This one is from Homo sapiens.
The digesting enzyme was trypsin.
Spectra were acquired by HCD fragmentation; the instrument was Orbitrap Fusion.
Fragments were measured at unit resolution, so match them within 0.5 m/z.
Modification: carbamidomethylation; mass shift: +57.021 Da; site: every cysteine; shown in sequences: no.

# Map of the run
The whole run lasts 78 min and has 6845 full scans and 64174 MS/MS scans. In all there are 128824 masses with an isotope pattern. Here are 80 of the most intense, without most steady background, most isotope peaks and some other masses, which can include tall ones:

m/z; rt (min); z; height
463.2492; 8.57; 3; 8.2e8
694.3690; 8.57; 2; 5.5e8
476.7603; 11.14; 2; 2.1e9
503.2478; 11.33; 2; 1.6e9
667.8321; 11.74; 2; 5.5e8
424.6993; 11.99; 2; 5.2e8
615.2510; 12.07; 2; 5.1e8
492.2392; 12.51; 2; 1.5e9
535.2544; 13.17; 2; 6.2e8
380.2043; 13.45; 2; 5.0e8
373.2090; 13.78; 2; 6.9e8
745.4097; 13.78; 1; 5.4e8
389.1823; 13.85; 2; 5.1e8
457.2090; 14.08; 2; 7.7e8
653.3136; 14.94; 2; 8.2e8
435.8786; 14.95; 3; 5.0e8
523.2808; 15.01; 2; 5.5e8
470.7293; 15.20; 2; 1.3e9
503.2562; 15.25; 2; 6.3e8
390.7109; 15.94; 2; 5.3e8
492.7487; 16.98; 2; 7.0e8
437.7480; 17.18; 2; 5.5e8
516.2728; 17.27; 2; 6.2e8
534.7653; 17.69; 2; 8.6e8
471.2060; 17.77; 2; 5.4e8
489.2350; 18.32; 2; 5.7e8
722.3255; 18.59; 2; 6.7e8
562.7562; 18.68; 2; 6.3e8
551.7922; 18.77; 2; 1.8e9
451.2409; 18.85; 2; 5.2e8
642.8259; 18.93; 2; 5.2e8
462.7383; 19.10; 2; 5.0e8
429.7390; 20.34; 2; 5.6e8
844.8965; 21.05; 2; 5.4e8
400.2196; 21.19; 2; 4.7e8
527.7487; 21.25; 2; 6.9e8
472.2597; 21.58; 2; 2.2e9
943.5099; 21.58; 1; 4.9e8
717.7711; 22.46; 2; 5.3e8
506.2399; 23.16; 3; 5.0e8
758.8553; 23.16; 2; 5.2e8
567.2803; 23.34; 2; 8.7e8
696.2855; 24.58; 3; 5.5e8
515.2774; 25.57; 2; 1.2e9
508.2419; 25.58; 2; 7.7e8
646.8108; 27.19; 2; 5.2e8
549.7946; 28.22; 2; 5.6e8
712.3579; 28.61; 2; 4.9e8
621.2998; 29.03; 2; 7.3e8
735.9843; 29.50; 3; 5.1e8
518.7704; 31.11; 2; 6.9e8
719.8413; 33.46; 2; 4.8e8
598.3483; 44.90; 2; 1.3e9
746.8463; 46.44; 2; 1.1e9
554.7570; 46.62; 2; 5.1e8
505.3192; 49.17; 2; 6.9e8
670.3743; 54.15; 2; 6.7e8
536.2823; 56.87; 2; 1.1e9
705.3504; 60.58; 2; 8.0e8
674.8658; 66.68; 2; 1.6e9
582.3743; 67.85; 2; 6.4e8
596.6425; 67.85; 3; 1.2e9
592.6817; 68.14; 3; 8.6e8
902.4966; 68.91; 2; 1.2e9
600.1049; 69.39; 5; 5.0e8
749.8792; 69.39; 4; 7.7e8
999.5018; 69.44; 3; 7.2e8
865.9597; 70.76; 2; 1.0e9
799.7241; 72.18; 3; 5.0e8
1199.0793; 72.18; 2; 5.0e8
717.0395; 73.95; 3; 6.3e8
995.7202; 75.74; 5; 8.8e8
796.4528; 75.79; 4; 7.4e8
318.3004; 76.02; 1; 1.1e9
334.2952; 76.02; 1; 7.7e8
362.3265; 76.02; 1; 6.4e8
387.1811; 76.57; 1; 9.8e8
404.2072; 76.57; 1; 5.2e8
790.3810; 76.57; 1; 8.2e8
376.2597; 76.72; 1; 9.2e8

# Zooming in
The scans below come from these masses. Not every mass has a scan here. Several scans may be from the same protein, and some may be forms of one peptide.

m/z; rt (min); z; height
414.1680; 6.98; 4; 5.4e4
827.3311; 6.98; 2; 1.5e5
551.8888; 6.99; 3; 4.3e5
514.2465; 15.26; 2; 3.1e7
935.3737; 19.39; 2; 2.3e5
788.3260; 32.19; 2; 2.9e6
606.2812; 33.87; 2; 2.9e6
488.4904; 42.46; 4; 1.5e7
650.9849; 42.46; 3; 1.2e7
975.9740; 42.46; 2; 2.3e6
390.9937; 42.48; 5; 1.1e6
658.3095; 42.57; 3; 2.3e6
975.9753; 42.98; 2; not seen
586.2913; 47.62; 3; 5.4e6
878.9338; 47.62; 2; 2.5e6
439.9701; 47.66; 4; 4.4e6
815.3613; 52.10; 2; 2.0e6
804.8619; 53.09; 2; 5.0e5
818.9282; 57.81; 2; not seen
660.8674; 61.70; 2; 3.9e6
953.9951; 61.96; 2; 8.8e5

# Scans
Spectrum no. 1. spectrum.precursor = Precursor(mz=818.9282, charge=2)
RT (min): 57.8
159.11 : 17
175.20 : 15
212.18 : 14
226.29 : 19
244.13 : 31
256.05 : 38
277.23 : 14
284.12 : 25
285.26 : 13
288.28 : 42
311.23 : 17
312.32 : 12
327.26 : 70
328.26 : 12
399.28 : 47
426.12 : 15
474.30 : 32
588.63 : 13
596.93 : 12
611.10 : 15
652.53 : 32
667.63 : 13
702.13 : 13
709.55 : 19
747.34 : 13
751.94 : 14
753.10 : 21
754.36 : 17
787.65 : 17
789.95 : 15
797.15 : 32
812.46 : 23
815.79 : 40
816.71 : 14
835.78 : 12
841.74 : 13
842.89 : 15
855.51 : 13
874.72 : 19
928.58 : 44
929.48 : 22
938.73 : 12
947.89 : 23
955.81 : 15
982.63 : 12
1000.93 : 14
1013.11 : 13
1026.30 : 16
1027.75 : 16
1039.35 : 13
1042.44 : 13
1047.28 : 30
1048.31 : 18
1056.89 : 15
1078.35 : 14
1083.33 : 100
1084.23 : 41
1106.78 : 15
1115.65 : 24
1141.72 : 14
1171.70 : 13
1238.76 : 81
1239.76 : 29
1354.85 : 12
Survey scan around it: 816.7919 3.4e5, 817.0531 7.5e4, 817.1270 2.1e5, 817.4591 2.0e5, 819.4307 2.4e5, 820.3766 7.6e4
Sequence: PWDPNVLYGPLHTK (secure)
Explained peaks: y11 1238.76, b3 399.28, y8 928.58, y7 815.79, y6 652.53, y11 iso1 1239.76, b2 284.12, y8 iso1 929.48, b6 709.55, Imm-W 159.11, y9 1027.75, y10 1141.72, y7 iso1 816.71

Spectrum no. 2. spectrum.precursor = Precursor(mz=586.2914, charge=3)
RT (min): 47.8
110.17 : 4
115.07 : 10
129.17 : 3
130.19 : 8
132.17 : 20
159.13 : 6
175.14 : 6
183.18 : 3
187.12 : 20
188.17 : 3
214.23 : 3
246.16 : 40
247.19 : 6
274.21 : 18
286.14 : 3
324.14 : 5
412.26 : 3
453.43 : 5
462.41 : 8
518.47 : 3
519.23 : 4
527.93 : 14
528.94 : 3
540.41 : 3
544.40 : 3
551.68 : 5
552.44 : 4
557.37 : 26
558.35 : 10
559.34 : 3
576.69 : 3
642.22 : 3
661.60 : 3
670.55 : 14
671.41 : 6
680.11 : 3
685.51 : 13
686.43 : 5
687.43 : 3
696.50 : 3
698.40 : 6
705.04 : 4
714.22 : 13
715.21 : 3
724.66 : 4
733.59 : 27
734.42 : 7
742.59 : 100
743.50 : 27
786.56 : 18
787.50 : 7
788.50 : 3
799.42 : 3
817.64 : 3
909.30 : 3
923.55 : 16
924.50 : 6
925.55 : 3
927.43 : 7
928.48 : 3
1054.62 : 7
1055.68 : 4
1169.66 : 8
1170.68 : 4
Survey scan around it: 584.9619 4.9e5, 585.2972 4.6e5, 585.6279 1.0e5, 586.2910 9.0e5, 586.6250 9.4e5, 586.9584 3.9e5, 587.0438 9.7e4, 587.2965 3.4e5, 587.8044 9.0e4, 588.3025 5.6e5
Sequence: SWGSGLDMHTKPWVR (secure)
Explained peaks: y13++ or b13++ 742.59, a2 246.16, b13-H2O++ or y13-H2O++ 733.59, y4 557.37, y2 or b2 274.21, y6 786.56, y7 923.55, y8++ or b10-H2O++ 527.93, y11++ 670.55, y12++ 714.22, y5 685.51, y4 iso1 558.35, y7++ 462.41, y9 1169.66, y6 iso1 787.50, y8 1054.62, y1 175.14, y7 iso1 924.50, Imm-W 159.13, y5 iso1 686.43, Imm-H 110.17, y8 iso1 1055.68, y9 iso1 1170.68

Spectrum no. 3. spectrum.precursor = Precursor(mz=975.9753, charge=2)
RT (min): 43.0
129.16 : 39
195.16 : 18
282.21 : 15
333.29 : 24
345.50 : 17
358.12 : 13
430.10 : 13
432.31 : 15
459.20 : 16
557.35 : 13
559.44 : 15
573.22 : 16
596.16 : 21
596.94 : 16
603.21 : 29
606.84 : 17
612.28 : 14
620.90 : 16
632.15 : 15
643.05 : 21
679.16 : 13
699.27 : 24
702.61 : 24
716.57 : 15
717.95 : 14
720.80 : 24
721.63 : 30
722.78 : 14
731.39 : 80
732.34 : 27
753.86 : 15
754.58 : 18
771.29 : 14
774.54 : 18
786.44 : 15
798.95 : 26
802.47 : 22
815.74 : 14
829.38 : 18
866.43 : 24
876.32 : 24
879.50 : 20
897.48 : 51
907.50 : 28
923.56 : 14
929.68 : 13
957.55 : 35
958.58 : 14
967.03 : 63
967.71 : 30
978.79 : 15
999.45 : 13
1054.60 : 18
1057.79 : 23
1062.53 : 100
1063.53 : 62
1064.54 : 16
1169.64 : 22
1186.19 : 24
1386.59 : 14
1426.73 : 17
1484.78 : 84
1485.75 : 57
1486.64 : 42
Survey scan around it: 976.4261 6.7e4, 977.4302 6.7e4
Against scan 2, the neutral mass is about 194.08 Da heavier. Shared peaks include that scan's y4, y6, y7, y8 and y9.
Sequence: HGSWGSGLDMHTKPWVR (secure)
Explained peaks: precursor-H2O++ 967.03, b9 897.48, y16++ 907.50, y9 1169.64, y8 1054.60, b2 195.16, y12 1426.73, b3 282.21, y6 786.44, y7 923.56, b6 612.28, y4 557.35

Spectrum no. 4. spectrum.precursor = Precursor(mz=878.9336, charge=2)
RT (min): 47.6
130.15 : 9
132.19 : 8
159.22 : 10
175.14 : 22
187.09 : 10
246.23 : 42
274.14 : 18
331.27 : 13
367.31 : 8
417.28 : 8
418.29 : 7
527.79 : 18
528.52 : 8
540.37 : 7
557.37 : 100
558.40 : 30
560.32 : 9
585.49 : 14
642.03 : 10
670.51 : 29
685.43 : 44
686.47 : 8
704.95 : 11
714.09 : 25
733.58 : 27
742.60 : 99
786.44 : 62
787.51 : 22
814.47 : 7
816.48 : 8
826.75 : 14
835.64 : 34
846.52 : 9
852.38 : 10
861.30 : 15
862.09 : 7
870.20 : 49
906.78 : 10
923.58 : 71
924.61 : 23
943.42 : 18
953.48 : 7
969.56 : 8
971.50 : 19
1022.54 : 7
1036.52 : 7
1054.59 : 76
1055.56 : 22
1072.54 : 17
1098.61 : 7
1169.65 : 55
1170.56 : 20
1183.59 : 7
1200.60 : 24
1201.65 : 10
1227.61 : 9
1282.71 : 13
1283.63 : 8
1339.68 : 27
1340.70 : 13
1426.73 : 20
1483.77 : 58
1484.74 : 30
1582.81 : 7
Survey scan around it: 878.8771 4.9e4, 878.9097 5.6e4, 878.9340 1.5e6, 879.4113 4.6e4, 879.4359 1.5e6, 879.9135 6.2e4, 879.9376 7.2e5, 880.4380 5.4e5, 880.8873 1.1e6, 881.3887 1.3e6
The same neutral mass as scan 2, in a different charge state and at about the same time. Shared peaks include that scan's y4, y5, y6, y7, y8, y9, y11++ and y12++.
Sequence: SWGSGLDMHTKPWVR (secure)
Explained peaks: y4 557.37, y13++ or b13++ 742.60, y8 1054.59, y7 923.58, y6 786.44, y13 1483.77, y9 1169.65, precursor-H2O++ 870.20, y5 685.43, a2 246.23, y14++ 835.64, y4 iso1 558.40, y13 iso1 1484.74, y11++ 670.51, y11 1339.68, y13-H2O++ or b13-H2O++ 733.58, y12++ 714.09, b11 1200.60, y7 iso1 924.61, y8 iso1 1055.56, y1 175.14, y6 iso1 787.51, y9 iso1 1170.56, y12 1426.73, b9 971.50, y8++ or b10-H2O++ 527.79, b2 or y2 274.14, a9 943.42, b10 1072.54, y9++ 585.49, y11 iso1 1340.70, y10 1282.71, b3 331.27, y12-H2O++ 704.95, Imm-W 159.22, b11 iso1 1201.65, y10++ 642.03, a6 560.32, y5 iso1 686.47, y10 iso1 1283.63, y8-H2O 1036.52, b14 1582.81, y4-NH3 540.37, b9-H2O 953.48, b11-NH3 1183.59

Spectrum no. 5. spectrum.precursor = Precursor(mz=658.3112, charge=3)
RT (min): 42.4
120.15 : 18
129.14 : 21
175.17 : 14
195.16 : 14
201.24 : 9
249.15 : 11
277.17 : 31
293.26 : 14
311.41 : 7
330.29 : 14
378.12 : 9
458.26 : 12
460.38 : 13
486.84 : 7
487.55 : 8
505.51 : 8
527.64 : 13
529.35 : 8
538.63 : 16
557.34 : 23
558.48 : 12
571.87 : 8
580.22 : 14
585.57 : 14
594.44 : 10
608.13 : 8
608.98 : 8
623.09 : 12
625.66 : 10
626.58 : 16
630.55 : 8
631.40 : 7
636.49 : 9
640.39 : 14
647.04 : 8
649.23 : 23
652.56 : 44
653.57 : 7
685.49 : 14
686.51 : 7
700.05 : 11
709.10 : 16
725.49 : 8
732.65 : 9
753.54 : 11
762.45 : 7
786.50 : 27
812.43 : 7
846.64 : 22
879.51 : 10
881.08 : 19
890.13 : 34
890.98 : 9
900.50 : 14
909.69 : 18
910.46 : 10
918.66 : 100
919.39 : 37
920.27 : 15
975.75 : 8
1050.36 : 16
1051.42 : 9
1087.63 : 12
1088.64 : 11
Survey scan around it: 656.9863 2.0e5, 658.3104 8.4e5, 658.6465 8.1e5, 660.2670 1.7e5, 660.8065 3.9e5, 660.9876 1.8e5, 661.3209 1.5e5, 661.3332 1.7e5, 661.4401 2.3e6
Relative to scan 3, the neutral mass is about 21.98 Da heavier. The peaks in common include that scan's b2, y4 and y6. Shifted by that mass, divided by the ion's charge: that scan's b9 to 919.39, y16++ to 918.66.
Sequence: HGSWGSGLDMHTKPWVR + a sodium ion in place of a proton (+21.982 Da) (site open) (probable)
Explained peaks: y16++ 918.66, precursor-H2O+++ 652.56, b9 919.39, y15++ 890.13, y6 786.50, y4 557.34, y14++ 846.64, y15-H2O++ 881.08, b10 1050.36, b13++ 709.10, b9 iso1 920.27, y5 685.49, y1 175.17, b2 195.16, y3 or b9++ 460.38, y13++ 753.54, b13-H2O++ 700.05, b11++ 594.44, b10 iso1 1051.42, b14+++ 505.51, y5 iso1 686.51

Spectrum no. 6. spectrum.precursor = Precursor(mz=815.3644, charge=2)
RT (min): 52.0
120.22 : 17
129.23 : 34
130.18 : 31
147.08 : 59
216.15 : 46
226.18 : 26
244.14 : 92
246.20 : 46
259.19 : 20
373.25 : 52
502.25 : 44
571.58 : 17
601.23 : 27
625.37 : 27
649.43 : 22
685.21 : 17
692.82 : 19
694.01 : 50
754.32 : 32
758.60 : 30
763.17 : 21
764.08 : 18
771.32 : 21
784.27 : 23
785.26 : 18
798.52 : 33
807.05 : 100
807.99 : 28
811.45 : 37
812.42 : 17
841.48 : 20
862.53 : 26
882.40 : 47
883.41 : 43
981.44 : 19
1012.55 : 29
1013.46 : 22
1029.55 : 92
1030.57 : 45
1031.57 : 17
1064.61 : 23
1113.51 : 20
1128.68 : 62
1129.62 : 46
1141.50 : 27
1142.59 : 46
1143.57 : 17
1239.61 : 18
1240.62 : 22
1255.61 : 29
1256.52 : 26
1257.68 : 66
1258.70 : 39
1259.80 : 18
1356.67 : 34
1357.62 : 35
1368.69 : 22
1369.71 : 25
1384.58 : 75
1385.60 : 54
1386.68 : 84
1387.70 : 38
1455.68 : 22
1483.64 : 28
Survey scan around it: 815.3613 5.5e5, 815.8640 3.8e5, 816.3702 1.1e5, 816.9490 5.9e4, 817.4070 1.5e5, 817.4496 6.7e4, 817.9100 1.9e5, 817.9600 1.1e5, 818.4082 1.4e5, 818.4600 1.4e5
Sequence: unknown

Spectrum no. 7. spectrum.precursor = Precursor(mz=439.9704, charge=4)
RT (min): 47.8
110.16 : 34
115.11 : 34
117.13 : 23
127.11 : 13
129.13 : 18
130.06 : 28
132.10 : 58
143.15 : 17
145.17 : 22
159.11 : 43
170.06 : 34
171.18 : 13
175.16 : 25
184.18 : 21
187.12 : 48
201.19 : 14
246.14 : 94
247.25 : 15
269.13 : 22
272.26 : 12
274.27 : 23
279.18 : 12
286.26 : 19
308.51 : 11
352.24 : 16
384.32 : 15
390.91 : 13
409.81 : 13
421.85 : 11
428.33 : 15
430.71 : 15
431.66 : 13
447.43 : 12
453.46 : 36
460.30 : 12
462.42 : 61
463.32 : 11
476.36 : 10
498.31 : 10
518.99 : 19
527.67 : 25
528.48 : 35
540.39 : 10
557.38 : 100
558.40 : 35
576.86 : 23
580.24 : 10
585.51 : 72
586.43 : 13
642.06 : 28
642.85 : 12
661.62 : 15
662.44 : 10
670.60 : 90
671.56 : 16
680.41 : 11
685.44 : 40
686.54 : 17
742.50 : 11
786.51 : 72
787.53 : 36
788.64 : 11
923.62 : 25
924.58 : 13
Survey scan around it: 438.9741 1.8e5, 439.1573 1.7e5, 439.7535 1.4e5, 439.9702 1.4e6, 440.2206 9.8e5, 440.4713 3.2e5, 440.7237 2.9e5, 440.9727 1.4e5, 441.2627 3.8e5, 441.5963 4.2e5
The same neutral mass as scan 2, in a different charge state and at about the same time. Recurring here: that scan's y1, y4, y5, y6, y7, y7++ and y11++.
Sequence: SWGSGLDMHTKPWVR (secure)
Explained peaks: y4 557.38, a2 246.14, y11++ 670.60, y9++ 585.51, y6 786.51, y7++ 462.42, Imm-W 159.11, y5 685.44, y6 iso1 787.53, y4 iso1 558.40, Imm-H 110.16, y10++ 642.06, y7 923.62, y1 175.16, y2 274.27, y5 iso1 686.54, b7++ or y8+++ 352.24, y9+++ 390.91, y7 iso1 924.58, y4++ 279.18, y3 460.30, y13++ or b13++ 742.50, y4-NH3 540.39

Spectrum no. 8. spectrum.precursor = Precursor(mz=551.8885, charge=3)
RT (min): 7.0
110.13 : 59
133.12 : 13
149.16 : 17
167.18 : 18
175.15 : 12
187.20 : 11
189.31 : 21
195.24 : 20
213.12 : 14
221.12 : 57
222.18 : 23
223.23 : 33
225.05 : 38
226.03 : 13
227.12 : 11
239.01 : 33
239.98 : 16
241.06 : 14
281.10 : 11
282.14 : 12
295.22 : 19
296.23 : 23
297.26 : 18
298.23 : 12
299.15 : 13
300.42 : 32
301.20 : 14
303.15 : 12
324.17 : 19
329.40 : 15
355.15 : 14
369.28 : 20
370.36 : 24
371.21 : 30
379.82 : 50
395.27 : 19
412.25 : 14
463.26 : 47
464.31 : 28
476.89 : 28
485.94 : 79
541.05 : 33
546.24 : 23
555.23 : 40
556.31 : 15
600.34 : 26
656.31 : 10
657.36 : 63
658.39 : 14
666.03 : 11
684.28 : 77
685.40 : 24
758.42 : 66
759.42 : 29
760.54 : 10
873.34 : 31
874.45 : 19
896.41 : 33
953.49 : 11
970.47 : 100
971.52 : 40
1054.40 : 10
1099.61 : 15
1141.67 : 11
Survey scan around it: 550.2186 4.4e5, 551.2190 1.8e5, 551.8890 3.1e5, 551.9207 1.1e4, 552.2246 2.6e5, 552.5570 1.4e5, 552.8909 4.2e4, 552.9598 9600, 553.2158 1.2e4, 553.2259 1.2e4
Sequence: HGEACEPDTGHCQR (secure)
Explained peaks: y8 970.47, y8++ 485.94, b6 684.28, y6 758.42, y5 657.36, Imm-H 110.13, y6++ 379.82, y3 463.26, b5 555.23, y8 iso1 971.52, b8 896.41, y7 873.34, y6 iso1 759.42, y8-H2O++ 476.89, y4 600.34, b6 iso1 685.40, precursor-H2O+++ 546.24, a3 296.23, b2 195.24, y7 iso1 874.45, b4 395.27, b3 324.17, a2 167.18, y5++ 329.40, y9 1099.61, b5 iso1 556.31, y5 iso1 658.39, y2 303.15, y1 175.15, y11++ 666.03, b10 1054.40, a6 656.31

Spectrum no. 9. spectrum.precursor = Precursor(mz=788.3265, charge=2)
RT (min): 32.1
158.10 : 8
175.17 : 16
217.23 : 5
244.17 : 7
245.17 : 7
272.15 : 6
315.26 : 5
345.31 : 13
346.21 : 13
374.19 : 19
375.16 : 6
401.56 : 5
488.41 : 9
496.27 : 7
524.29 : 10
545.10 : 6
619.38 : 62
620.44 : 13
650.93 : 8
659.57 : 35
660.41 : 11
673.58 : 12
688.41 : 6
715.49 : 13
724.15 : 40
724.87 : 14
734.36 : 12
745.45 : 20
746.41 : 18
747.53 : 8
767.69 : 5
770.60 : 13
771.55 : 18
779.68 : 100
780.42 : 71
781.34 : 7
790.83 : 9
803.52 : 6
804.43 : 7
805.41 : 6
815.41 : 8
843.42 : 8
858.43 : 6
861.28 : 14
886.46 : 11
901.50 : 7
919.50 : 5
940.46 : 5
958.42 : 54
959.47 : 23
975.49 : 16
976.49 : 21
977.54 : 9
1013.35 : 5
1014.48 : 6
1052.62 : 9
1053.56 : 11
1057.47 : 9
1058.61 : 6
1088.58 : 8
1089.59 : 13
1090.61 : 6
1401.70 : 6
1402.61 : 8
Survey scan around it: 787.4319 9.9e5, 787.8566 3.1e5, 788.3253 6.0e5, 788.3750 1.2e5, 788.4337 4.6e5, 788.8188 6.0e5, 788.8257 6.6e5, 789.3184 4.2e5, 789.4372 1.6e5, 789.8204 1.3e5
Sequence: EENEGVYNGSWGGR with a sodium ion in place of a proton (+21.982 Da) (unlocalised) (probable)
Explained peaks: precursor-H2O++ 779.68, y6 619.38, y13++ 724.15, y12++ 659.57, y1 175.17, a3 345.31, y6 iso1 620.44, b4 524.29, y10 1052.62, b7 843.42, a7 815.41, y1-NH3 158.10, a4 496.27, y3-NH3 272.15, b9 1014.48, b13 1401.70, y5-NH3 545.10, b8-NH3 940.46

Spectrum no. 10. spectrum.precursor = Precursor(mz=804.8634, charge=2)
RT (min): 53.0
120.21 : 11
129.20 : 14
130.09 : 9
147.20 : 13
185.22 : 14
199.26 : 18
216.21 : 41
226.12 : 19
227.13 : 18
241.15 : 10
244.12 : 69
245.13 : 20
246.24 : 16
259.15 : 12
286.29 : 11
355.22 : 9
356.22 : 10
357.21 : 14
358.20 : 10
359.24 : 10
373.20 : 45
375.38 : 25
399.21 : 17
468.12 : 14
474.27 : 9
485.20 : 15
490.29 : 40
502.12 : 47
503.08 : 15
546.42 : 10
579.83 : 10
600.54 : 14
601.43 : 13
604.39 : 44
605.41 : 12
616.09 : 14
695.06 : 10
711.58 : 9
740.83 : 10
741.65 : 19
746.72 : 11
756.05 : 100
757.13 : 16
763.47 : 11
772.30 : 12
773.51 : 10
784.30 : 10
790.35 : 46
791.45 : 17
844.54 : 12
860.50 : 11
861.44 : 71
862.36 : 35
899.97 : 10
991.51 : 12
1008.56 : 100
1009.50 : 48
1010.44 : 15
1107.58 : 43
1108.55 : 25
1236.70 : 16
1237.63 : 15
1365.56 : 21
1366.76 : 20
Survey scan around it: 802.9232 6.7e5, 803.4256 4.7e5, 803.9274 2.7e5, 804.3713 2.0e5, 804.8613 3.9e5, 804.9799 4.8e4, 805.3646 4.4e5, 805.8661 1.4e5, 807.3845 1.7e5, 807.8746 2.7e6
Sequence: NEEEVFAWNN[+0.9840]EVK (secure)
Explained peaks: y8 1008.56, y7 861.44, b2 244.12, y8 iso1 1009.50, b4 502.12, y6 790.35, b3 373.20, y5 604.39, y9 1107.58, a2 216.21, y4 490.29, y7 iso1 862.36, y3 375.38, y9 iso1 1108.55, y11 1365.56, y11 iso1 1366.76, b2-H2O 226.12, y6 iso1 791.45, y10 1236.70, y2 246.24, y10 iso1 1237.63, b4 iso1 503.08, b4-NH3 485.20, y3-H2O 357.21, y1-H2O 129.20, y1 147.20, y5 iso1 605.41, y8-NH3 991.51, Imm-F 120.21, b3-NH3 356.22, a4 474.27, b3-H2O 355.22

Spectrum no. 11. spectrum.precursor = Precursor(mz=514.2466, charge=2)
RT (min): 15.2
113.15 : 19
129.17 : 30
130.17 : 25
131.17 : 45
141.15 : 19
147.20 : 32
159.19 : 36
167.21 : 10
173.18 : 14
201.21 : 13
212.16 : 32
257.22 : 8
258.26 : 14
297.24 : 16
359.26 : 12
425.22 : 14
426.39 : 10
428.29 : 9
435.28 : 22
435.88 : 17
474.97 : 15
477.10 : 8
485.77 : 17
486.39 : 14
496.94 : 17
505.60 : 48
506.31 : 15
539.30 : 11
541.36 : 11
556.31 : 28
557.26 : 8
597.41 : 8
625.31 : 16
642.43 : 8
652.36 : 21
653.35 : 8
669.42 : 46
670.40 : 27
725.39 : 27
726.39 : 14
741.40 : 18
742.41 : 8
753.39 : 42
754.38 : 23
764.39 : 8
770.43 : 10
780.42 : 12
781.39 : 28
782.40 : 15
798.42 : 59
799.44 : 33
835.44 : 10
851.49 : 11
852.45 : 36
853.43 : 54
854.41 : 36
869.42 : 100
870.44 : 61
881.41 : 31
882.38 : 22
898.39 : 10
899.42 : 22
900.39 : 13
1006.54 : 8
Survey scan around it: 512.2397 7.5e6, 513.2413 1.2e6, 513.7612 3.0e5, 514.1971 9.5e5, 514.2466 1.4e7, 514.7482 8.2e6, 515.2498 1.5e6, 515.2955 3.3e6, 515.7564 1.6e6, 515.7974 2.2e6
Sequence: unidentified

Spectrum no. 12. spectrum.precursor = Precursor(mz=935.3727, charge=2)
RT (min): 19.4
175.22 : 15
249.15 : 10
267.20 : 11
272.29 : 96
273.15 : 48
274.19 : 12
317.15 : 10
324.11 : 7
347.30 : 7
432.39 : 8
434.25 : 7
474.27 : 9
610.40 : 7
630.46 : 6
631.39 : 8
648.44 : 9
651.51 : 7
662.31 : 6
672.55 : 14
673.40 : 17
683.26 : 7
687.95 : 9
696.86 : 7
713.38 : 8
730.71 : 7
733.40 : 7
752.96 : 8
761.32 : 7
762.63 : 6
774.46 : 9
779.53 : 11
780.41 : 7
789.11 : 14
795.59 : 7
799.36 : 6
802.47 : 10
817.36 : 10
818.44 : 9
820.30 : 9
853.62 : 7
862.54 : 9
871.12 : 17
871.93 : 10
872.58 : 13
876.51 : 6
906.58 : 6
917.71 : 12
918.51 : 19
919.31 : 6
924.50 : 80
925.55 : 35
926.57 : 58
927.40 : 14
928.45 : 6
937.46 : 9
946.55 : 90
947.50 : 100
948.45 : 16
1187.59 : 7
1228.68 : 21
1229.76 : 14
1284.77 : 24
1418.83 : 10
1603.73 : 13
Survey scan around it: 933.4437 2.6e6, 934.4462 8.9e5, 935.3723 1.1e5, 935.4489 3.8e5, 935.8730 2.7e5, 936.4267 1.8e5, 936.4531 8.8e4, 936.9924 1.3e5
Sequence: EHGQCADVDECSLAEK + a sodium ion in place of a proton (+21.982 Da) (site open) (probable)
Explained peaks: precursor-H2O++ 926.57, y15++ 871.12, y14 1603.73, b2 267.20, y14++ or b7-H2O 802.47, b2-H2O 249.15, b7 820.30, y3 347.30, b4-H2O 434.25, y10 1187.59, b3 324.11, b6 683.26, b11++ 662.31

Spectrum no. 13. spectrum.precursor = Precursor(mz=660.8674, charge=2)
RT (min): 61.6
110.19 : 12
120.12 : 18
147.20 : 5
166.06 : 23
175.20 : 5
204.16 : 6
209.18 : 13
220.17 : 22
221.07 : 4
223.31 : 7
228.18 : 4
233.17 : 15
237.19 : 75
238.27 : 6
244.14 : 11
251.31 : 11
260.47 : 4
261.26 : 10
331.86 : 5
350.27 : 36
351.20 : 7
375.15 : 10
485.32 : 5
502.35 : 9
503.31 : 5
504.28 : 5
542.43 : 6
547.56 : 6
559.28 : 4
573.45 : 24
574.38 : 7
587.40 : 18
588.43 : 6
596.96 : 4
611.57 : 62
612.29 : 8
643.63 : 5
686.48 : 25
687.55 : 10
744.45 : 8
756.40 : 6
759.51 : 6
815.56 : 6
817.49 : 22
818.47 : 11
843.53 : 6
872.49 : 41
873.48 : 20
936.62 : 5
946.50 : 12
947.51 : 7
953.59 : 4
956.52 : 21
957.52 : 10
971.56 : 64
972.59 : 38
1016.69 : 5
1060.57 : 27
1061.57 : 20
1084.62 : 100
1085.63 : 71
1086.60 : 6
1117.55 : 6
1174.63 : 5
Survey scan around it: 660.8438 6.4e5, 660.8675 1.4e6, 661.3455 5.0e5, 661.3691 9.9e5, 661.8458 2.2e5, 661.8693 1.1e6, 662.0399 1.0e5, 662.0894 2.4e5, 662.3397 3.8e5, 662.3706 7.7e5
Sequence: VHLVGIDIFTGK with a sodium ion in place of a proton (+21.982 Da) (unlocalised) (probable)
Explained peaks: y10 1084.62, b2 237.19, y10 iso1 1085.63, y9 971.56, y11++ 611.57, y8 872.49, y9 iso1 972.59, b3 350.27, b2-NH3 220.17, y8 iso1 873.48, Imm-F 120.12, a2 209.18, Imm-H 110.19, b3 iso1 351.20, y2 204.16, b10 1117.55, y7 815.56, b7 756.40, b11 1174.63, b9 1016.69, y1 147.20, y9-H2O 953.59

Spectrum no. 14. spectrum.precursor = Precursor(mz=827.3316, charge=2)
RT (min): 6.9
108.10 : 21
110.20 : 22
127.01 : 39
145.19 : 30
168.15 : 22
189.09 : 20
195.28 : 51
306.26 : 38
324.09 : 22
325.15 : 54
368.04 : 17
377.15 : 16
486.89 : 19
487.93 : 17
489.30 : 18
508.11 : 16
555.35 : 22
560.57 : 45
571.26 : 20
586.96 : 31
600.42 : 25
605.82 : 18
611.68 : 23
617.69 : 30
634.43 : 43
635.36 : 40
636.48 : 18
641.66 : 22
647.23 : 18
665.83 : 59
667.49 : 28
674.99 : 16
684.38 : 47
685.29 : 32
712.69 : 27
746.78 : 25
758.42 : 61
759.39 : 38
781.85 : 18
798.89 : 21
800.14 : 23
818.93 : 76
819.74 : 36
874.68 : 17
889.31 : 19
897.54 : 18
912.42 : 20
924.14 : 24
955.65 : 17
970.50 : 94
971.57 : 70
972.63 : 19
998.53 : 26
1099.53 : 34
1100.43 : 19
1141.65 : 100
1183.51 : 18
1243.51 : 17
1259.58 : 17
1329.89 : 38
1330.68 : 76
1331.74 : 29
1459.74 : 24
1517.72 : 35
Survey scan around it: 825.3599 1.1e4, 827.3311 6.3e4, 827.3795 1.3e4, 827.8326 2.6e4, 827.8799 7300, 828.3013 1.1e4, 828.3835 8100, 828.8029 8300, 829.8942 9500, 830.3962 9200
The same neutral mass as scan 8, at another charge and at about the same time. Shared peaks include that scan's b3, b5, b6, y4, y6, y8, y9 and y11++.
Sequence: HGEACEPDTGHCQR (secure)
Explained peaks: y8 970.50, y11 1330.68, y8 iso1 971.57, y6 758.42, y11++ 665.83, b2 195.28, b6 684.38, b3-H2O 306.26, y6 iso1 759.39, y9 1099.53, y11 iso1 1331.74, y4 600.42, y12 1459.74, b3 324.09, b5 555.35, y9 iso1 1100.43, y10 1259.58, b4-H2O 377.15

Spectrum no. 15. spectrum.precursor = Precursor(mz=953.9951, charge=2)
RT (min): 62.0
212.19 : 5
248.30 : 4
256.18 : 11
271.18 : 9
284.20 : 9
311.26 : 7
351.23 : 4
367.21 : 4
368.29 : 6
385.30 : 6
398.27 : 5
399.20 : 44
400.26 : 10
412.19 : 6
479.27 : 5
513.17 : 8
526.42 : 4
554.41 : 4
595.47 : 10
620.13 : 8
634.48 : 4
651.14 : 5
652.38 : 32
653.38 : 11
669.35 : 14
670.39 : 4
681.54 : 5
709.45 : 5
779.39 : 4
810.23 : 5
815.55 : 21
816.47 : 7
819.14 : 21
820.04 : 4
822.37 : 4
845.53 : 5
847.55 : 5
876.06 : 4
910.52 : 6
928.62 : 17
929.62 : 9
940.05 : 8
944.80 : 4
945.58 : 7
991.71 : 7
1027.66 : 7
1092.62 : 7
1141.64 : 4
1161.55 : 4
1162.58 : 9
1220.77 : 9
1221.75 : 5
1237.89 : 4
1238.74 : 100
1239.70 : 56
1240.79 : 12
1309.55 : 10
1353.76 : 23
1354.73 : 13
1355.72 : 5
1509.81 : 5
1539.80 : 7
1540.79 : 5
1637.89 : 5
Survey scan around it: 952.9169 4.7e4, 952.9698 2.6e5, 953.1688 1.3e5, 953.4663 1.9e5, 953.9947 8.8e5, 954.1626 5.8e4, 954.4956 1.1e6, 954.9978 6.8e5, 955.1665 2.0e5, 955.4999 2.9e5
Compared with scan 1, the neutral mass is about 270.13 Da heavier. Shared peaks include that scan's y6, y7, y8, y9, y10 and y11. Moved by the same mass: that scan's b2 to 554.41 (b5 here), b3 to 669.35 (b6 here).
Sequence: VGNPWDPNVLYGPLHTK (secure)
Explained peaks: y11 1238.74, y11 iso1 1239.70, y6 652.38, y12 1353.76, y14++ 819.14, y7 815.55, y8 928.62, b6 669.35, y12 iso1 1354.73, y6 iso1 653.38, y5 595.47, y8 iso1 929.62, b3 271.18, y11-H2O 1220.77, y11++ 620.13, y7 iso1 816.47, y13 1539.80, b10 1092.62, y9 1027.66, y8-H2O 910.52, y3 385.30, y13 iso1 1540.79, y6-H2O 634.48, b6 iso1 670.39, a5 526.42, y10 1141.64, b4-NH3 351.23, b5 554.41, y3-H2O 367.21, y15++ 876.06, y2 248.30

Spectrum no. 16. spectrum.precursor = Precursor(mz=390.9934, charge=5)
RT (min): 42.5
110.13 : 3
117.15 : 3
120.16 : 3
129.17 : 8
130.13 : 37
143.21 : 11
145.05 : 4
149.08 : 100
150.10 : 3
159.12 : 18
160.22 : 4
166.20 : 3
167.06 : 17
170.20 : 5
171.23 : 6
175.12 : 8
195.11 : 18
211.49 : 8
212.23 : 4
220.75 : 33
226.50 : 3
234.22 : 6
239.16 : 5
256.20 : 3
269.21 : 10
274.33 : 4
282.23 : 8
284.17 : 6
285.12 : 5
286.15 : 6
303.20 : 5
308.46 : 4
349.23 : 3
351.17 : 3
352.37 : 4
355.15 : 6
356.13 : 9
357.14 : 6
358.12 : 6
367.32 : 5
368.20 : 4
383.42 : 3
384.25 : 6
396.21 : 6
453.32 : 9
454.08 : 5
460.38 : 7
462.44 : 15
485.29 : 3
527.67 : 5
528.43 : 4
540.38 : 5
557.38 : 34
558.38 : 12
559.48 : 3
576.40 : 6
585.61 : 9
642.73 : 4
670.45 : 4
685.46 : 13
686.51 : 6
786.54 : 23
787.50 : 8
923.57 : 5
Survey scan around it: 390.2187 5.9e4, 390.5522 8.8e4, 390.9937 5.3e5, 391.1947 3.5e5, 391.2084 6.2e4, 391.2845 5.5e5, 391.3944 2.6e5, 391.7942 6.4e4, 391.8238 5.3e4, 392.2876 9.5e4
Same neutral mass as scan 3, at another charge. The peaks in common include that scan's b2, b3, y4, y6 and y7.
Sequence: HGSWGSGLDMHTKPWVR (secure)
Explained peaks: y4 557.38, y6 786.54, b2 195.11, Imm-W 159.12, a2 167.06, y7++ 462.44, y5 685.46, y4 iso1 558.38, y9++ 585.61, b3 282.23, y1 175.12, y6 iso1 787.50, y3 460.38, y5 iso1 686.51, y7 923.57, y4-NH3 540.38, y11++ 670.45, y2 274.33, y2-H2O 256.20

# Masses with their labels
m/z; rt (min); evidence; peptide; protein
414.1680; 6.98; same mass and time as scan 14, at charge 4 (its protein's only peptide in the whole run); HGEACEPDTGHCQR; SCARF1 (rests on one peptide)
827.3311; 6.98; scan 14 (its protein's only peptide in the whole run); HGEACEPDTGHCQR; SCARF1 (rests on one peptide)
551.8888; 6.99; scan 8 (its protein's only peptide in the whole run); HGEACEPDTGHCQR; SCARF1 (rests on one peptide)
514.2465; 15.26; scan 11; unassigned; -
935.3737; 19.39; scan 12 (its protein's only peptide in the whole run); EHGQCADVDECSLAEK with a sodium ion in place of a proton (+21.982 Da) (unlocalised); CRELD2 (rests on one peptide)
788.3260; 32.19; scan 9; EENEGVYNGSWGGR, carrying a sodium ion in place of a proton (+21.982 Da) at an undetermined site; ALDH7A1
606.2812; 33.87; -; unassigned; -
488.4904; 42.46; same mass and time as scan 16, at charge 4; HGSWGSGLDMHTKPWVR; BHMT
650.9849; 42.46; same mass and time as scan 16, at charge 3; HGSWGSGLDMHTKPWVR; BHMT
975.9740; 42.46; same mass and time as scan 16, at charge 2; HGSWGSGLDMHTKPWVR; BHMT
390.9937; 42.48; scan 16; HGSWGSGLDMHTKPWVR; BHMT
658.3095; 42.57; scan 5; HGSWGSGLDMHTKPWVR, carrying a sodium ion in place of a proton (+21.982 Da) at an undetermined site; BHMT
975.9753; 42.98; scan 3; HGSWGSGLDMHTKPWVR; BHMT
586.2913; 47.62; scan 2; SWGSGLDMHTKPWVR; BHMT
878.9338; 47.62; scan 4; SWGSGLDMHTKPWVR; BHMT
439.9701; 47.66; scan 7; SWGSGLDMHTKPWVR; BHMT
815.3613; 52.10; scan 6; unassigned; -
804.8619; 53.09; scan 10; NEEEVFAWNN[+0.9840]EVK; ALDH7A1
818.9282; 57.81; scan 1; PWDPNVLYGPLHTK; ALDH7A1
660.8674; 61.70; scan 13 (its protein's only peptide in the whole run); VHLVGIDIFTGK, carrying a sodium ion in place of a proton (+21.982 Da) at an undetermined site; EIF5A (or a close relative) (rests on one peptide)
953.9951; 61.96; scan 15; VGNPWDPNVLYGPLHTK; ALDH7A1

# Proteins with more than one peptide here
- Scans 1, 9, 10 and 15: 4 peptides of Alpha-aminoadipic semialdehyde dehydrogenase (ALDH7A1, P49419). These scans cover residues 49-62, 359-375 and 440-452 of its 539 residues.
- Scans 2, 3, 4, 5, 7 and 16: 2 peptides of Betaine--homocysteine S-methyltransferase 1 (BHMT, Q93088). These scans cover residues 328-344 of its 406 residues.